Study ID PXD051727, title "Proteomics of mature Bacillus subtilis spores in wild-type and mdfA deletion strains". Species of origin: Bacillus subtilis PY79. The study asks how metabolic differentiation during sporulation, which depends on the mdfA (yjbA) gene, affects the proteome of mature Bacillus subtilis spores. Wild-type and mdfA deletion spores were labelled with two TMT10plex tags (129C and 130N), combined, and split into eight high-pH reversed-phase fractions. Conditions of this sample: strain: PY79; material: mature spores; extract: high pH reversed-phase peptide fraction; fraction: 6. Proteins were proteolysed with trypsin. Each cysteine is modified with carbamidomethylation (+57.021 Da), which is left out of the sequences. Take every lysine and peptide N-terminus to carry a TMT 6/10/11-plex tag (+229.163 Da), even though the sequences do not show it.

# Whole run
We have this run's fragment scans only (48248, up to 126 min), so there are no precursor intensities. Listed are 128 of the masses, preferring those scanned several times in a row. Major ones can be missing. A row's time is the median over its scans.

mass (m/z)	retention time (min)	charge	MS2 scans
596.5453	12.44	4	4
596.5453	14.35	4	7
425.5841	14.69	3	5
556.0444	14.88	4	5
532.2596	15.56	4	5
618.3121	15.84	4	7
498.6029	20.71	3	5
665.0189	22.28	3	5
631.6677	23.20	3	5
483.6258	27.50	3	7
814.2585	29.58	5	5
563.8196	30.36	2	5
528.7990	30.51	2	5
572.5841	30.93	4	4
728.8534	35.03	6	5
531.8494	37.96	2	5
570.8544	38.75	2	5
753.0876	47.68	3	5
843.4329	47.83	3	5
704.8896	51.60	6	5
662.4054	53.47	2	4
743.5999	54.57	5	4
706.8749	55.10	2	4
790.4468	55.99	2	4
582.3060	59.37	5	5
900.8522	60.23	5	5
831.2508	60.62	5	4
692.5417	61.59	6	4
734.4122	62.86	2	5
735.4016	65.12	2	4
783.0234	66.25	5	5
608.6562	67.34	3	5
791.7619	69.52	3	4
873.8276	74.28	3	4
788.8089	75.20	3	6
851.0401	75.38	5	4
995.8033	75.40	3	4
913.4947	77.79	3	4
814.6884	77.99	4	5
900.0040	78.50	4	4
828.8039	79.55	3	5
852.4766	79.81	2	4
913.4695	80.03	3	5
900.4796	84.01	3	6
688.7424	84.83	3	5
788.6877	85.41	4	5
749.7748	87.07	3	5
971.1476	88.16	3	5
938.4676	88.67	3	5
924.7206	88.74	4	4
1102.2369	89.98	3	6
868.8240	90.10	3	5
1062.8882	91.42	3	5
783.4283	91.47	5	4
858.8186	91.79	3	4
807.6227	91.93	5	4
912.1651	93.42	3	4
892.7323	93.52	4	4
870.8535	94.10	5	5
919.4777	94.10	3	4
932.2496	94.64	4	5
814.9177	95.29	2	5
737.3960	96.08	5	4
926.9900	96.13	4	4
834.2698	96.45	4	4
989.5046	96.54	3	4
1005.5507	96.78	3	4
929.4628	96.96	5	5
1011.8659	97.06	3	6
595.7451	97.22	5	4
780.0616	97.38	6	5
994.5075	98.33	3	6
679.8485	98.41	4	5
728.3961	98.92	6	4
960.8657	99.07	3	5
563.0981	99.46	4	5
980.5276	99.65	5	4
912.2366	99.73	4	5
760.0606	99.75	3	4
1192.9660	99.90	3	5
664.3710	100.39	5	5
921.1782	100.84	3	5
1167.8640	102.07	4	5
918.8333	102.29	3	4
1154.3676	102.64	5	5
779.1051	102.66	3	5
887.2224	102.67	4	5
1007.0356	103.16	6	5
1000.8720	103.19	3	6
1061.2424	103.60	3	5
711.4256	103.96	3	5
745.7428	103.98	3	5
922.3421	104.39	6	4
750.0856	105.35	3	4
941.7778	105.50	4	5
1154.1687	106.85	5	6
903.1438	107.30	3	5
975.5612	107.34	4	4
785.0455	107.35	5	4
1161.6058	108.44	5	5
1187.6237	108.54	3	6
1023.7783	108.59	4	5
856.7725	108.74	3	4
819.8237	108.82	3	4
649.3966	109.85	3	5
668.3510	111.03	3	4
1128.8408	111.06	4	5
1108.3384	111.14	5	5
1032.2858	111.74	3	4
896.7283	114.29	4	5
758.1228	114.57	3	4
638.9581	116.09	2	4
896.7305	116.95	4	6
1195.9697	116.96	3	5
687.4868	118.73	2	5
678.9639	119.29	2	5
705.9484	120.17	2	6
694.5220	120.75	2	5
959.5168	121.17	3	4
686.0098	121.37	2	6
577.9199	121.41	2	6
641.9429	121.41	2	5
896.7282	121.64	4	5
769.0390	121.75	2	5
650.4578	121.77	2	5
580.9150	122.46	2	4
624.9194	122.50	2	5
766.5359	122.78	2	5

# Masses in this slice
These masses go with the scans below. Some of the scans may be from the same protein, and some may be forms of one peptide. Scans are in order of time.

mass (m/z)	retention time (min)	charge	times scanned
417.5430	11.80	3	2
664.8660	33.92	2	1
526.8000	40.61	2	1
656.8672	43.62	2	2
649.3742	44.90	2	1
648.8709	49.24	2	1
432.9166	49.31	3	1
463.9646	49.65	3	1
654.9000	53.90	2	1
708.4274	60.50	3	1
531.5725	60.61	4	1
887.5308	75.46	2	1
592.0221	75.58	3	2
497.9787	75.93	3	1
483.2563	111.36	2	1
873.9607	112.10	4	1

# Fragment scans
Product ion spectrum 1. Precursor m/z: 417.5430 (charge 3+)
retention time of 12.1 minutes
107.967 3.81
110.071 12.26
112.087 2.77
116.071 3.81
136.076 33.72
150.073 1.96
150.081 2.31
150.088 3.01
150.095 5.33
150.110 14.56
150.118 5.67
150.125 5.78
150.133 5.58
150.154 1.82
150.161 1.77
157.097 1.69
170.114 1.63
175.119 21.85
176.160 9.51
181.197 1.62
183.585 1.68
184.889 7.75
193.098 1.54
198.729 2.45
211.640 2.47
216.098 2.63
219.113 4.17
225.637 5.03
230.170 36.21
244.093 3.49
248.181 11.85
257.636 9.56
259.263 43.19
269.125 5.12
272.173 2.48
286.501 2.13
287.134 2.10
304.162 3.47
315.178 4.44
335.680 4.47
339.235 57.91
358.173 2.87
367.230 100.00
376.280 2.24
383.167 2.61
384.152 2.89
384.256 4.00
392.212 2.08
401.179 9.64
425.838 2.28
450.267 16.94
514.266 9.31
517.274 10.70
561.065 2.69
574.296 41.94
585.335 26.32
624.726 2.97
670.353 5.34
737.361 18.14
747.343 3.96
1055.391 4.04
Ion assignments:
* 175.119 = y1
* 304.162 = y2
* 517.274 = y4
* 574.296 = y5
* 737.361 = y6
* 367.230 = b1
* 514.266 = b2
* 257.636 = b2^2
* 287.134 = y2-NH3
* 401.179 = y3-NH3
* 450.267 = b2-CH4SO
* 670.353 = b4-CH4SO
* 339.235 = a1
* 157.097 = int GV
* 216.098 = int NE-CO
* 244.093 = int NE
* 110.071 = imm. H
* 112.087 = imm. R-NH3
* 136.076 = imm. Y
* 230.170 = whole tag
Proposed peptides:
  HM[+15.9949]YGVNER (near certain)
From: Small ribosomal subunit protein uS4 (rpsD, P21466)

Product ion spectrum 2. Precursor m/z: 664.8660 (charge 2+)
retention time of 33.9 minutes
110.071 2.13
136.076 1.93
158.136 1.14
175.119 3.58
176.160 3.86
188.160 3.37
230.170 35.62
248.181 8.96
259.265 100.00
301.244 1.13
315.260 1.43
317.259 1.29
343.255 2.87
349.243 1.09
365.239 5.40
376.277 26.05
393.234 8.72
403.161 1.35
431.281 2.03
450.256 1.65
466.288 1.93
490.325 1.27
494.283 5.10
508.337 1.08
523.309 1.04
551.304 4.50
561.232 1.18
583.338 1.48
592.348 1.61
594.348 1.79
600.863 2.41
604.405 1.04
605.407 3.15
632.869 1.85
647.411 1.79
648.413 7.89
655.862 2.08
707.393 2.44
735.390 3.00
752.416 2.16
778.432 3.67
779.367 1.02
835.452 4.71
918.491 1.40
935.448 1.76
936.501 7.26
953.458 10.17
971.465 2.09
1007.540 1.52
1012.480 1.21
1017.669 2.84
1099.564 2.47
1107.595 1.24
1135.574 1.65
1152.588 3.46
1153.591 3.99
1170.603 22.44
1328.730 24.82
Ion assignments:
* 376.277 = y1
* 594.348 = y2
* 778.432 = y4
* 835.452 = y5
* 936.501 = y6
* 393.234 = b1
* 494.283 = b2
* 551.304 = b3
* 735.390 = b5
* 953.458 = b6
* 918.491 = y6-H2O
* 935.448 = b6-H2O
* 365.239 = a1
* 466.288 = a2
* 523.309 = a3
* 707.393 = a5
* 655.862 = prec-H2O^2
* 1328.730 = prec
* 403.161 = int PSW[+31.9898]
* 136.076 = imm. Y
* 230.170 = whole tag
Proposed peptides:
  YTGPSW[+31.9898]K (very likely)
From: Small ribosomal subunit protein uS4 (rpsD, P21466)

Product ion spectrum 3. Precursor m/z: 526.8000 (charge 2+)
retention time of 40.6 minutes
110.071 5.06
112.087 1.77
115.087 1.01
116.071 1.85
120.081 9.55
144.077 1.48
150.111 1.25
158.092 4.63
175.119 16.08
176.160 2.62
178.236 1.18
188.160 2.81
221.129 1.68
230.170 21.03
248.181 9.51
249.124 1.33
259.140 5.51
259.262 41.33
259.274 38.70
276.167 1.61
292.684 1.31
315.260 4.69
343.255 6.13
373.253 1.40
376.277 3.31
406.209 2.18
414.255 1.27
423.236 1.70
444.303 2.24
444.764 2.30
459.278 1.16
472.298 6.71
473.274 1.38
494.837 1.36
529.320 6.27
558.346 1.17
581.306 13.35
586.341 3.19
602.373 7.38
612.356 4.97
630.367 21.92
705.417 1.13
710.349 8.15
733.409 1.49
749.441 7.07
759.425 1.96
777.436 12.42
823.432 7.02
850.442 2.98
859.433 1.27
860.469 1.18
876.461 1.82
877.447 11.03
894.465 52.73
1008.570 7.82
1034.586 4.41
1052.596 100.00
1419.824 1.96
Ion assignments:
* 175.119 = y1
* 276.167 = y2
* 423.236 = y3
* 581.306 = y5
* 710.349 = y6
* 343.255 = b1
* 472.298 = b2
* 529.320 = b3
* 630.367 = b4
* 777.436 = b5
* 158.092 = y1-NH3
* 259.140 = y2-NH3
* 406.209 = y3-NH3
* 612.356 = b4-H2O
* 759.425 = b5-H2O
* 860.469 = b6-H2O
* 315.260 = a1
* 444.303 = a2
* 602.373 = a4
* 749.441 = a5
* 1052.596 = prec
* 112.087 = imm. R-NH3
* 120.081 = imm. F
* 230.170 = whole tag
Proposed peptides:
  LEGTFTR (near certain)
From: Small ribosomal subunit protein uS4 (rpsD, P21466)

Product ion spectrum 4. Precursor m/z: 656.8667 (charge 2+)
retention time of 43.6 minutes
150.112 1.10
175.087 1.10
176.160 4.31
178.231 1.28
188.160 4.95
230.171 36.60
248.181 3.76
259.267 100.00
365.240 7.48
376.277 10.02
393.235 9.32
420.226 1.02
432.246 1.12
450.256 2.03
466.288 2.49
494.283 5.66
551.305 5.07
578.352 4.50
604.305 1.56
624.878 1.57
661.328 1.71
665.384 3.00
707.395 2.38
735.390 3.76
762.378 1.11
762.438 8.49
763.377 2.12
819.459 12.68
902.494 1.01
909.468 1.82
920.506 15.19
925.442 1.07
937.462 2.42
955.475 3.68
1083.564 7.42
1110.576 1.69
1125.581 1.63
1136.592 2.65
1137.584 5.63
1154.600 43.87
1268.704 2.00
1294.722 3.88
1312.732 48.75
Compared with scan 2, this peptide measures about 16.00 Da lighter. Shared peaks include that scan's b1, b2, b3, b5 and y1. Moved by the same mass: scan 2's b6 to 937.462, y2 to 578.352, y4 to 762.438, y5 to 819.459, y6 to 920.506.
Ion assignments:
* 376.277 = y1
* 578.352 = y2
* 665.384 = y3
* 762.438 = y4
* 819.459 = y5
* 920.506 = y6
* 393.235 = b1
* 494.283 = b2
* 551.305 = b3
* 735.390 = b5
* 937.462 = b6
* 902.494 = y6-H2O
* 365.240 = a1
* 466.288 = a2
* 707.395 = a5
* 909.468 = a6
* 1312.732 = prec
* 230.171 = whole tag
Proposed peptides:
  YTGPSW[+15.9949]K (very likely)
From: Small ribosomal subunit protein uS4 (rpsD, P21466)

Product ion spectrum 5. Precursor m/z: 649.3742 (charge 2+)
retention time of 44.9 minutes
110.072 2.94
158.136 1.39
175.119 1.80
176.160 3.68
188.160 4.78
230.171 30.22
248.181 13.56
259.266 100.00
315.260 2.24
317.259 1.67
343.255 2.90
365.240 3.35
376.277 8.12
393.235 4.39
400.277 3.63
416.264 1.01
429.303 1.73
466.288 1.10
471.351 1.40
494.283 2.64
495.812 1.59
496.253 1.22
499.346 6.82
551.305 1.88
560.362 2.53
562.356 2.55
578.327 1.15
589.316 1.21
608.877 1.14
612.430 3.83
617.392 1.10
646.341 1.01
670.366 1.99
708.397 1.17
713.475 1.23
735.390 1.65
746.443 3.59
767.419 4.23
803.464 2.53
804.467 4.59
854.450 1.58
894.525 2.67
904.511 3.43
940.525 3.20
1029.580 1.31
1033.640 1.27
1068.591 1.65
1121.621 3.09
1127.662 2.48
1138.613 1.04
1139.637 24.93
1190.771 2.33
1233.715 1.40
Ion assignments:
* 376.277 = y1
* 562.356 = y2
* 746.443 = y4
* 803.464 = y5
* 904.511 = y6
* 393.235 = b1
* 494.283 = b2
* 551.305 = b3
* 735.390 = b5
* 365.240 = a1
* 466.288 = a2
* 230.171 = whole tag
* 804.467 = y5 13C
Proposed peptides:
  YTGPSWK via the M+1 peak (likely)
From: Small ribosomal subunit protein uS4 (rpsD, P21466), if the peptide is right

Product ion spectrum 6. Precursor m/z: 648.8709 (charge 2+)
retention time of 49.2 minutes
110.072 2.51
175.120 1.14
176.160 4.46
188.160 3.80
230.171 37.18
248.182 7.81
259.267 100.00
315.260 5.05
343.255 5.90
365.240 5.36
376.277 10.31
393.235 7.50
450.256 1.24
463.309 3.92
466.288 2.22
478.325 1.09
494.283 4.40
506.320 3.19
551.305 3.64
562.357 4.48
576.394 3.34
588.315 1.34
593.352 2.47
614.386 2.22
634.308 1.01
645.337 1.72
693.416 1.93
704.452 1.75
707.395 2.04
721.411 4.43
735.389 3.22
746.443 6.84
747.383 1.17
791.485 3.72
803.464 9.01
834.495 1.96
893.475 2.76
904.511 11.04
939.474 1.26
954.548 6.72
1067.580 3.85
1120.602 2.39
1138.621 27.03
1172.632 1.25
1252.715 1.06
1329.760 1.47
Against scan 4, this peptide measures about 15.99 Da lighter. The peaks in common include scan 4's b1, b2, b3, b5 and y1. Shifted by that mass: scan 4's y2 to 562.357, y4 to 746.443, y5 to 803.464, y6 to 904.511.
Ion assignments:
* 376.277 = y1
* 562.357 = y2
* 746.443 = y4
* 803.464 = y5
* 904.511 = y6
* 393.235 = b1
* 494.283 = b2
* 551.305 = b3
* 735.389 = b5
* 365.240 = a1
* 466.288 = a2
* 707.395 = a5
* 230.171 = whole tag
Proposed peptides:
  YTGPSWK (near certain)
From: Small ribosomal subunit protein uS4 (rpsD, P21466)
Probably mixed in: LYSQLSK/2 at m/z 648.90, with y2 463.309, b2 506.320, y3 576.394, b3 593.352, y4 704.452, b4 721.411, y5 791.485, b5 834.495, y6 954.548

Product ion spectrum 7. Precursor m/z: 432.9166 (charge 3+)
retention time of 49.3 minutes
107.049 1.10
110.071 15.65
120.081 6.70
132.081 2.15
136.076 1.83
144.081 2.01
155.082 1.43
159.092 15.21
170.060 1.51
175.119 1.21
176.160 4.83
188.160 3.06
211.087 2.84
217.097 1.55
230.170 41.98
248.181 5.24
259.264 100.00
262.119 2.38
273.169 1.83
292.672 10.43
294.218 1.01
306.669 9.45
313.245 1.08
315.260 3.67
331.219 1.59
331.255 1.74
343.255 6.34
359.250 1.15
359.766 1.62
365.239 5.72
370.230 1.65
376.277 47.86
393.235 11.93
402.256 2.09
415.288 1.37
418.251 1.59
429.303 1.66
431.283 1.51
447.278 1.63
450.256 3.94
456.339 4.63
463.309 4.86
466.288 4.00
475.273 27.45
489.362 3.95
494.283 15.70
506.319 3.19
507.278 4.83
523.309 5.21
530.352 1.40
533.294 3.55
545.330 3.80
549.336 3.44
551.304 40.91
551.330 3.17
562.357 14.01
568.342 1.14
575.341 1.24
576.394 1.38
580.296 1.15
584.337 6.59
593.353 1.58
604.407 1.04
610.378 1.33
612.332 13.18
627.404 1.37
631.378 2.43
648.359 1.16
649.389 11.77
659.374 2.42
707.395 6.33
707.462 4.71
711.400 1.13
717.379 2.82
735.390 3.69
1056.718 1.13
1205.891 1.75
Same neutral mass as scan 6, in a different charge state and at about the same time. The peaks in common include that scan's b1, b2, b3, b5, y1 and y2.
Ion assignments:
* 376.277 = y1
* 562.357 = y2
* 649.389 = y3
* 393.235 = b1
* 494.283 = b2
* 551.304 = b3
* 648.359 = b4
* 735.390 = b5
* 359.250 = y1-NH3
* 545.330 = y2-NH3
* 273.169 = y2-NH3^2
* 631.378 = y3-H2O
* 533.294 = b3-H2O
* 717.379 = b5-H2O
* 365.239 = a1
* 466.288 = a2
* 523.309 = a3
* 707.395 = a5
* 136.076 = imm. Y
* 159.092 = imm. W
* 230.170 = whole tag
Proposed peptides:
  YTGPSWK (near certain)
From: Small ribosomal subunit protein uS4 (rpsD, P21466)

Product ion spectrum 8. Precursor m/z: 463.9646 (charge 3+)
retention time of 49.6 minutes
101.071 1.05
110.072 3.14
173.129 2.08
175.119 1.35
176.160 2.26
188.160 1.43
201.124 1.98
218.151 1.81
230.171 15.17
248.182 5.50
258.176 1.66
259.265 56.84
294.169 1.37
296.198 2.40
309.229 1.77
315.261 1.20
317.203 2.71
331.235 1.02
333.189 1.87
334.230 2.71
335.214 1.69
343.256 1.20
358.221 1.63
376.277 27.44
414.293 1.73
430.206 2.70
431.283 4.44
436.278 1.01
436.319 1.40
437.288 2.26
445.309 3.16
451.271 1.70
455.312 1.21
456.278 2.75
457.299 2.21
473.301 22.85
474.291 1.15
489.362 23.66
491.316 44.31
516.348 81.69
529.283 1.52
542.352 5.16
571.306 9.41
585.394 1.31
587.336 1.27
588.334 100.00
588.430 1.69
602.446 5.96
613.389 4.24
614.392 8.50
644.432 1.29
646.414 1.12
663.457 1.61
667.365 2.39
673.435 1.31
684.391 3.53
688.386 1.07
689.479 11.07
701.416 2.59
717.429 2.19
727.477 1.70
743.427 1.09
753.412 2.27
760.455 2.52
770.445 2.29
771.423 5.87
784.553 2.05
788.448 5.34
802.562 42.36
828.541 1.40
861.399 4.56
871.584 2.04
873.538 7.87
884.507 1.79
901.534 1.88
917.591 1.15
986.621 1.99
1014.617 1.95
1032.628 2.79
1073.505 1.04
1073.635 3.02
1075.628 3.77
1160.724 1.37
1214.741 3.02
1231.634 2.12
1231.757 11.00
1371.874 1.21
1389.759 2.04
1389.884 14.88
Ion assignments:
* 376.277 = y1
* 489.362 = y2
* 602.446 = y3
* 689.479 = y4
* 802.562 = y5
* 917.591 = y6
* 317.203 = b1
* 473.301 = b2
* 588.334 = b3
* 701.416 = b4
* 788.448 = b5
* 901.534 = b6
* 451.271 = b6^2
* 1014.617 = b7
* 784.553 = y5-H2O
* 456.278 = b2-NH3
* 571.306 = b3-NH3
* 684.391 = b4-NH3
* 770.445 = b5-H2O
* 771.423 = b5-NH3
* 884.507 = b6-NH3
* 445.309 = a2
* 760.455 = a5
* 873.538 = a6
* 986.621 = a7
* 1389.884 = prec
* 173.129 = int LS-CO
* 201.124 = int LS
* 230.171 = whole tag
Proposed peptides:
  SRN[+0.9840]LSIIK (near certain)
From: Small ribosomal subunit protein uS4 (rpsD, P21466)

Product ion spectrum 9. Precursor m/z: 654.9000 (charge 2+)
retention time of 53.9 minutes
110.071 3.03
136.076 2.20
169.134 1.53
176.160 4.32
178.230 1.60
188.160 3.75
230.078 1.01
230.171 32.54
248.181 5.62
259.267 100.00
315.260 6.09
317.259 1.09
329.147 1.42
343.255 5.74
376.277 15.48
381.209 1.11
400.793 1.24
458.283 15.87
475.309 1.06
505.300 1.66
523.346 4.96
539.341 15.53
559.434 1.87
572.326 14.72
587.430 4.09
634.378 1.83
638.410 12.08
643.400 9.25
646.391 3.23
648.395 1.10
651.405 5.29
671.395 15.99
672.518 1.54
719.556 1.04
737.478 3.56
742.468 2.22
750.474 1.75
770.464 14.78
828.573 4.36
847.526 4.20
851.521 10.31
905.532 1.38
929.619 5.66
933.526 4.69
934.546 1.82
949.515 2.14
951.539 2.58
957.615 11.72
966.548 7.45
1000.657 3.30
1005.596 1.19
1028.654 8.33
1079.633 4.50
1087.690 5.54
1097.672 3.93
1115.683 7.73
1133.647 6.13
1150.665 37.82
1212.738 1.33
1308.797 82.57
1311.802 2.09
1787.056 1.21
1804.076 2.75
Ion assignments:
* 376.277 = y1
* 539.341 = y2
* 638.410 = y3
* 737.478 = y4
* 851.521 = y5
* 966.548 = y6
* 343.255 = b1
* 458.283 = b2
* 572.326 = b3
* 671.395 = b4
* 770.464 = b5
* 933.526 = b6
* 949.515 = y6-NH3
* 315.260 = a1
* 643.400 = a4
* 742.468 = a5
* 905.532 = a6
* 646.391 = prec-NH3^2
* 1308.797 = prec
* 329.147 = int DNV
* 136.076 = imm. Y
* 230.171 = whole tag
Proposed peptides:
  LDNVVYK (near certain)
From: Small ribosomal subunit protein uS4 (rpsD, P21466)
Probably mixed in: KIQEASPVQFK/3 at m/z 654.74, with y2 523.346, y3 651.405, y4 750.474, b3 828.573, y5 847.526, b4 957.615, y7 1005.596, b5 1028.654, b6 1115.683, b7 1212.738, b8 1311.802

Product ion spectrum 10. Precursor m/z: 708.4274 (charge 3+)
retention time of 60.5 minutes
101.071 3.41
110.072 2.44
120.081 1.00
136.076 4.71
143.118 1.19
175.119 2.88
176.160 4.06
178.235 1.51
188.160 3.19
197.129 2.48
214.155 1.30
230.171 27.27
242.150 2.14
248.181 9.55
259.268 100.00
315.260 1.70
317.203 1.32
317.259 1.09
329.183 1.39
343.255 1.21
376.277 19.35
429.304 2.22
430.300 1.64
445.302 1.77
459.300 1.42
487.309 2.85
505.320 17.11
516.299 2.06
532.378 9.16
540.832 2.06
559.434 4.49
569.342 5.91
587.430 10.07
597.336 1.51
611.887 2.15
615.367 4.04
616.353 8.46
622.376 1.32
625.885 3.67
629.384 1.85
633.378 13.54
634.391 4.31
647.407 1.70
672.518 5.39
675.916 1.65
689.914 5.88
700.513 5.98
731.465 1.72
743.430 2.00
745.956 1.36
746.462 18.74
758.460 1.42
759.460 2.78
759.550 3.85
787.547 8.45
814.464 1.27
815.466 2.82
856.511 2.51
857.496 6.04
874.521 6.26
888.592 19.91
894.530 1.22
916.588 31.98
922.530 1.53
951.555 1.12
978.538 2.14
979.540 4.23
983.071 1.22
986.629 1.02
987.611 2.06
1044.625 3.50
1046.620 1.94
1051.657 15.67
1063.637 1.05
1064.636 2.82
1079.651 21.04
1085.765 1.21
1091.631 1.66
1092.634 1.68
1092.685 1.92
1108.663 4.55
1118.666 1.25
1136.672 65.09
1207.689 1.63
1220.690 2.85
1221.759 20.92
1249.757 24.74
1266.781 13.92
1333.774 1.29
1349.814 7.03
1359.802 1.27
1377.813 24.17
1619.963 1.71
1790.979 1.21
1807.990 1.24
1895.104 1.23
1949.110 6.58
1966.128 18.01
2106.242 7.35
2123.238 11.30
Ion assignments:
* 376.277 = y1
* 505.320 = y2
* 633.378 = y3
* 746.462 = y4
* 874.521 = y5
* 987.611 = y6
* 1044.625 = y7
* 1207.689 = y8
* 587.430 = b1
* 700.513 = b2
* 787.547 = b3
* 916.588 = b4
* 1079.651 = b5
* 1136.672 = b6
* 1249.757 = b7
* 1377.813 = b8
* 745.956 = b9^2
* 487.309 = y2-H2O
* 615.367 = y3-H2O
* 616.353 = y3-NH3
* 856.511 = y5-H2O
* 857.496 = y5-NH3
* 1118.666 = b6-H2O
* 1359.802 = b8-H2O
* 559.434 = a1
* 672.518 = a2
* 759.550 = a3
* 888.592 = a4
* 1051.657 = a5
* 1221.759 = a7
* 1349.814 = a8
* 214.155 = int LQ-CO
* 242.150 = int LQ
* 101.071 = imm. Q
* 136.076 = imm. Y
* 230.171 = whole tag
Proposed peptides:
  KLSEYGLQLQEK (near certain)
From: Small ribosomal subunit protein uS4 (rpsD, P21466)

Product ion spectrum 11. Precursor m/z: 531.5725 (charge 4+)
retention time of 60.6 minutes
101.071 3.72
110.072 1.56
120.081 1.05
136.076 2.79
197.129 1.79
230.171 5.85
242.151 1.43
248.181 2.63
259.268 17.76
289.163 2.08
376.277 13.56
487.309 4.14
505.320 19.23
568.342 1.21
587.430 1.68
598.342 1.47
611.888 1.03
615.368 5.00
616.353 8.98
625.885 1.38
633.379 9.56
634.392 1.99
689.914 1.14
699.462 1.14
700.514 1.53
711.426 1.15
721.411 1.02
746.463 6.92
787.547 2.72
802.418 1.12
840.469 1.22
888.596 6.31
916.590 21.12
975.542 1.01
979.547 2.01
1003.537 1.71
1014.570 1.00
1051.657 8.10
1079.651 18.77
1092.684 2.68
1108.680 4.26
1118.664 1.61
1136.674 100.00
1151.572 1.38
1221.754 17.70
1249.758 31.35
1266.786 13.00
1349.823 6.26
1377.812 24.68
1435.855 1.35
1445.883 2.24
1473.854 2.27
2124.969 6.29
Same neutral mass as scan 10, at another charge and at about the same time. Recurring here: scan 10's b5, b6, b7, b8, y1, y2, y3 and y4.
Ion assignments:
* 376.277 = y1
* 505.320 = y2
* 633.379 = y3
* 746.463 = y4
* 587.430 = b1
* 700.514 = b2
* 787.547 = b3
* 916.590 = b4
* 1079.651 = b5
* 1136.674 = b6
* 1249.758 = b7
* 1377.812 = b8
* 487.309 = y2-H2O
* 615.368 = y3-H2O
* 616.353 = y3-NH3
* 1118.664 = b6-H2O
* 888.596 = a4
* 1051.657 = a5
* 1108.680 = a6
* 1349.823 = a8
* 242.151 = int LQ
* 101.071 = imm. Q
* 136.076 = imm. Y
* 230.171 = whole tag
Proposed peptides:
  KLSEYGLQLQEK (near certain)
From: Small ribosomal subunit protein uS4 (rpsD, P21466)

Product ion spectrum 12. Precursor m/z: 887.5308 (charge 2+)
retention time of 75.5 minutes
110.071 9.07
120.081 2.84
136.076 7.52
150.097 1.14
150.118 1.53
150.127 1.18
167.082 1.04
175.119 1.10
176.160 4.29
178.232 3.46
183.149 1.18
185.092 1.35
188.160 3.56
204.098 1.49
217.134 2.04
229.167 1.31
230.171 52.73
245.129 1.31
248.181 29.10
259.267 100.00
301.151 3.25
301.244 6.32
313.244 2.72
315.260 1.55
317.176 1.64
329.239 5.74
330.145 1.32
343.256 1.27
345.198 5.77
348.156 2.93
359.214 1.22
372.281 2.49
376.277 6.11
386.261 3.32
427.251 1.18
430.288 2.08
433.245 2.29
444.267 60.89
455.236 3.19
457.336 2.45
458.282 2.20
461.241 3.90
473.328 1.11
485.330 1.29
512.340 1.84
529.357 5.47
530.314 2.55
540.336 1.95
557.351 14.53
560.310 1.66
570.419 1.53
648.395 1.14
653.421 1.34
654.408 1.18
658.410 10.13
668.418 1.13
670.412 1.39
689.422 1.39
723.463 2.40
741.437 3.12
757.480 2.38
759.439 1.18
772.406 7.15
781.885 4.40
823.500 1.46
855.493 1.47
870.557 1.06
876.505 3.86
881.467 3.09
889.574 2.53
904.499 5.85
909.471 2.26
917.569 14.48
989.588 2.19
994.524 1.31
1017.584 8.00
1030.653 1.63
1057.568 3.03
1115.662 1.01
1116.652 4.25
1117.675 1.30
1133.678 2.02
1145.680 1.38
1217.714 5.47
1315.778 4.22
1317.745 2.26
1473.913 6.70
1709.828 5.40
Ion assignments:
* 204.098 = y2
* 301.151 = y3
* 658.410 = y4
* 757.480 = y5
* 870.557 = y6
* 1217.714 = y9
* 329.239 = b1
* 444.267 = b2
* 557.351 = b3
* 654.408 = b4
* 741.437 = b5
* 904.499 = b6
* 1017.584 = b7
* 1116.652 = b8
* 1473.913 = b9
* 301.244 = a1
* 529.357 = a3
* 876.505 = a6
* 989.588 = a7
* 330.145 = int PSY-H2O
* 348.156 = int PSY
* 461.241 = int IPSY
* 512.340 = int KPG
* 560.310 = int PSYLV
* 570.419 = int LVK
* 917.569 = int PSYLVK
* 136.076 = imm. Y
* 230.171 = whole tag
Proposed peptides:
  VDIPSYLVKPGQ (near certain)
From: Small ribosomal subunit protein uS4 (rpsD, P21466)

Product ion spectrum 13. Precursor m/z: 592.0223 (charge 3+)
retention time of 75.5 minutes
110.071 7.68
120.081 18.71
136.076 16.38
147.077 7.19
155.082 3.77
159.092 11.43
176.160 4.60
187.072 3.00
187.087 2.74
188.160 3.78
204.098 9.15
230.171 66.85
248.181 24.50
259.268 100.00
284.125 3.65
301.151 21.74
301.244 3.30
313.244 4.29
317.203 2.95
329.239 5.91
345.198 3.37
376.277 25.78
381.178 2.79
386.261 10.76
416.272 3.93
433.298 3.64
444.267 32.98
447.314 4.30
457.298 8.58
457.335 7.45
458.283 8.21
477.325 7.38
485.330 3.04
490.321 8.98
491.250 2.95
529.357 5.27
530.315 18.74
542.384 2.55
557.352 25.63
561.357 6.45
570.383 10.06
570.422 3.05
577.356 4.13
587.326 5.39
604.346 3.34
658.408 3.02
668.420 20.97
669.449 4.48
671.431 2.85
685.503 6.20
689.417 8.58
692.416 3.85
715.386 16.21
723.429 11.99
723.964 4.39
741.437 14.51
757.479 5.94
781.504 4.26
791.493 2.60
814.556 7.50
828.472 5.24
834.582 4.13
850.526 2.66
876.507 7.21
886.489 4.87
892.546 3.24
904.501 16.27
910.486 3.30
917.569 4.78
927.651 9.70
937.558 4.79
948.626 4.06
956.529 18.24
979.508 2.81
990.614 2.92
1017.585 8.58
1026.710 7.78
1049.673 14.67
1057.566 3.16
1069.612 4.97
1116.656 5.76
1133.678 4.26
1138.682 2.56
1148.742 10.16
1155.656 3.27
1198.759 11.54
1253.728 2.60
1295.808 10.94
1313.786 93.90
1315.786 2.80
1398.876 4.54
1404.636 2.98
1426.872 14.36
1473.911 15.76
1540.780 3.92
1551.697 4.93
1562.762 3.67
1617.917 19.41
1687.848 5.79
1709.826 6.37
Same neutral mass as scan 12, in a different charge state and at about the same time. Recurring here: that scan's b6, b7, b8, b9, y2, y3, y4 and y5.
Ion assignments:
* 147.077 = y1
* 204.098 = y2
* 301.151 = y3
* 658.408 = y4
* 757.479 = y5
* 329.239 = b1
* 444.267 = b2
* 557.352 = b3
* 741.437 = b5
* 904.501 = b6
* 1017.585 = b7
* 1116.656 = b8
* 1473.911 = b9
* 187.072 = y2-NH3
* 284.125 = y3-NH3
* 723.429 = b5-H2O
* 886.489 = b6-H2O
* 301.244 = a1
* 416.272 = a2
* 529.357 = a3
* 876.507 = a6
* 570.422 = int LVK
* 917.569 = int PSYLVK
* 136.076 = imm. Y
* 230.171 = whole tag
Proposed peptides:
  VDIPSYLVKPGQ (near certain)
From: Small ribosomal subunit protein uS4 (rpsD, P21466)

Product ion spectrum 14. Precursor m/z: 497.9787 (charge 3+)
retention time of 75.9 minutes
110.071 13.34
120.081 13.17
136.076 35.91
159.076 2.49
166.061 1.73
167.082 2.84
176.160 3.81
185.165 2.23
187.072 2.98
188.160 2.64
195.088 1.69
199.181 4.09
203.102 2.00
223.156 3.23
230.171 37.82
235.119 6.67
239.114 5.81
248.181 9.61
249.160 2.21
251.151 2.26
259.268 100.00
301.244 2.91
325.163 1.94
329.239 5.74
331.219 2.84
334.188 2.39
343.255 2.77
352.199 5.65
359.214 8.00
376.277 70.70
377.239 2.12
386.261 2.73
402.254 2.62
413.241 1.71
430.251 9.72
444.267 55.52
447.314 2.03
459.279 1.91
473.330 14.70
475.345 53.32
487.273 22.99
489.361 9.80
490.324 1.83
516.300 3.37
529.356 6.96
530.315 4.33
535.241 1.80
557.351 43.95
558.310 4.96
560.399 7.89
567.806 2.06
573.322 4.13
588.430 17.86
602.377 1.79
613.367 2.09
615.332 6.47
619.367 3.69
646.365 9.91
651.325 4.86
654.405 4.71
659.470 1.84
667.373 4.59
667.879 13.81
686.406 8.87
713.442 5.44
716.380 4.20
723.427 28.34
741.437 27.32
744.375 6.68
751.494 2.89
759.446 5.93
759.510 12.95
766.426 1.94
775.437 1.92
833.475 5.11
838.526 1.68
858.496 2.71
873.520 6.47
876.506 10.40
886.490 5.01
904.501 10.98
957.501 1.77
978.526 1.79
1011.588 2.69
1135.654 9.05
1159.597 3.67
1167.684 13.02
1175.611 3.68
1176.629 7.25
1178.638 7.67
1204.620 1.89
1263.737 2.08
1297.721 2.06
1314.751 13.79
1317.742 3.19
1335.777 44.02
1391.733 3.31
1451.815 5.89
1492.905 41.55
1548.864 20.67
Compared with scan 13, the neutral mass is about 282.13 Da lighter. Recurring here: scan 13's b1, b2, b3, b5 and b6. Shifted by that mass: that scan's y4 to 376.277 (y1 here), y5 to 475.345 (y2 here).
Ion assignments:
* 376.277 = y1
* 475.345 = y2
* 588.430 = y3
* 751.494 = y4
* 838.526 = y5
* 329.239 = b1
* 444.267 = b2
* 557.351 = b3
* 654.405 = b4
* 741.437 = b5
* 904.501 = b6
* 723.427 = b5-H2O
* 886.490 = b6-H2O
* 301.244 = a1
* 529.356 = a3
* 713.442 = a5
* 876.506 = a6
* 136.076 = imm. Y
* 230.171 = whole tag
Proposed peptides:
  VDIPSYLVK (near certain)
From: Small ribosomal subunit protein uS4 (rpsD, P21466)

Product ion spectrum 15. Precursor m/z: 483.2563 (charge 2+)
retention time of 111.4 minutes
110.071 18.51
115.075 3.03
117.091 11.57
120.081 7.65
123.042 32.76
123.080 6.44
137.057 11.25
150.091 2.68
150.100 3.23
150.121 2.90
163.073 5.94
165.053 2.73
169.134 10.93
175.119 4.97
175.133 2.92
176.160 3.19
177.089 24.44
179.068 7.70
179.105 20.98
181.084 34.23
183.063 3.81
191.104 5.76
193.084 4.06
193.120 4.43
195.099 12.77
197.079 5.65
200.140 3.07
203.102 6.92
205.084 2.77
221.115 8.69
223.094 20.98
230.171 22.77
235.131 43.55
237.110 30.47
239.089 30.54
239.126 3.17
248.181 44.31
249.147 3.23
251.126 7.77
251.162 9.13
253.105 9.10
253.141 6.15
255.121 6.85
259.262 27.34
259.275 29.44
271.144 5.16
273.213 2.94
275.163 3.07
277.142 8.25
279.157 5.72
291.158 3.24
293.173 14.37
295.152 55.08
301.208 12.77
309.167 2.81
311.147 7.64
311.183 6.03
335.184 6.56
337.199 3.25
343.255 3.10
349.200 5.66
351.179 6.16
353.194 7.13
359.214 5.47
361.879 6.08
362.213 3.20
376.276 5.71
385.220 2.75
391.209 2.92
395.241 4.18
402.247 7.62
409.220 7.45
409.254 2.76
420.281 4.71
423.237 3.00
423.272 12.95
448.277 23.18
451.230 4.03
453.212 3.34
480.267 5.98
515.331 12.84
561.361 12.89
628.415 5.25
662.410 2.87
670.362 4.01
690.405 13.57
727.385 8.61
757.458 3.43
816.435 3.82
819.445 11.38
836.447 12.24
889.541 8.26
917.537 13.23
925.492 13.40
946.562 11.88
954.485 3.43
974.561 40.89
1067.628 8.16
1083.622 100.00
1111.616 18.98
Ion assignments: none
Proposed peptides: none found

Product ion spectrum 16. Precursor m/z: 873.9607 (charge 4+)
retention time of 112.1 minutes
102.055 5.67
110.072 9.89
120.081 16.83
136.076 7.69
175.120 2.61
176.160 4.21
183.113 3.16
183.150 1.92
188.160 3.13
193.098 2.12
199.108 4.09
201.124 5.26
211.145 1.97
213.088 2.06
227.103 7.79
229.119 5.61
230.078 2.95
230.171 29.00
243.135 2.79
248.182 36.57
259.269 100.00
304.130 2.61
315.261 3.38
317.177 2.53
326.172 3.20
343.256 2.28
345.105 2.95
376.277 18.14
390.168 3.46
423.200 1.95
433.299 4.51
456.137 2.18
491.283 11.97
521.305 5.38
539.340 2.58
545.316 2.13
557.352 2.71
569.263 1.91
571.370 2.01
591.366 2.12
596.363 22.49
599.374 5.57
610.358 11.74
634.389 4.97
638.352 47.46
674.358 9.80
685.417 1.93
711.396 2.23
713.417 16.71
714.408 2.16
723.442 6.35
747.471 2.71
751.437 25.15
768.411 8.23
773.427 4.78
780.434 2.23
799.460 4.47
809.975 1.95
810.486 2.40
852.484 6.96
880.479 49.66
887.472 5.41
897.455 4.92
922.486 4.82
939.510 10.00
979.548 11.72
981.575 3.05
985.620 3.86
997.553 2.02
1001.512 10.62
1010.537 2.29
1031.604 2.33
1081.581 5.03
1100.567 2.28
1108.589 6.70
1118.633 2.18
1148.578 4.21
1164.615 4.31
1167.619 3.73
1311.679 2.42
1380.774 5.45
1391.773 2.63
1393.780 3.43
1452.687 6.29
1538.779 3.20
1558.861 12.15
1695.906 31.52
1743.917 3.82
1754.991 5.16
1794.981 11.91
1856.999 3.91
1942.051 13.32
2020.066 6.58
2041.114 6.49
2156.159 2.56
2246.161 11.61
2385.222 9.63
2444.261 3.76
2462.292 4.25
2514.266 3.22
Ion assignments:
* 175.120 = y1
* 1380.774 = y10
* 1743.917 = y13
* 1856.999 = y14
* 2020.066 = y15
* 1010.537 = y15^2
* 2246.161 = y17
* 545.316 = b3
* 674.358 = b4
* 773.427 = b5
* 887.472 = b6
* 1001.512 = b7
* 1148.578 = b8
* 1164.615 = y18-NH3^2
* 102.055 = imm. E
* 120.081 = imm. F
* 136.076 = imm. Y
* 230.171 = whole tag
Proposed peptides:
  ESVEVNNFVPEYLTFDAEKLEGTFTR (very likely)
From: Small ribosomal subunit protein uS4 (rpsD, P21466)

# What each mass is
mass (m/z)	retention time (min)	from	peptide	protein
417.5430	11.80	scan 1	HM[+15.9949]YGVNER	rpsD
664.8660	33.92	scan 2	YTGPSW[+31.9898]K	rpsD
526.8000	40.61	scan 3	LEGTFTR	rpsD
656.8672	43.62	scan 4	YTGPSW[+15.9949]K	rpsD
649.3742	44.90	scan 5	YTGPSWK via the M+1 peak (uncertain)	rpsD, if the peptide is right
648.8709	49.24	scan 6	YTGPSWK	rpsD
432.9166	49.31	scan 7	YTGPSWK	rpsD
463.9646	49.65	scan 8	SRN[+0.9840]LSIIK	rpsD
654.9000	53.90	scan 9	LDNVVYK	rpsD
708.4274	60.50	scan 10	KLSEYGLQLQEK	rpsD
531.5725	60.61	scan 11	KLSEYGLQLQEK	rpsD
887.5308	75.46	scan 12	VDIPSYLVKPGQ	rpsD
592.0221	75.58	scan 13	VDIPSYLVKPGQ	rpsD
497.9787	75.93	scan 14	VDIPSYLVK	rpsD
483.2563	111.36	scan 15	unassigned	-
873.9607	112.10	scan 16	ESVEVNNFVPEYLTFDAEKLEGTFTR	rpsD

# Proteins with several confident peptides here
- Scans 1, 2, 3, 4, 6, 7, 8, 9, 10, 11, 12, 13, 14 and 16: 9 peptides of Small ribosomal subunit protein uS4 (rpsD, P21466). These scans cover residues 4-10, 43-54, 59-66, 94-100, 126-137 and 145-178 of its 200 residues. Scan 5 may belong here too.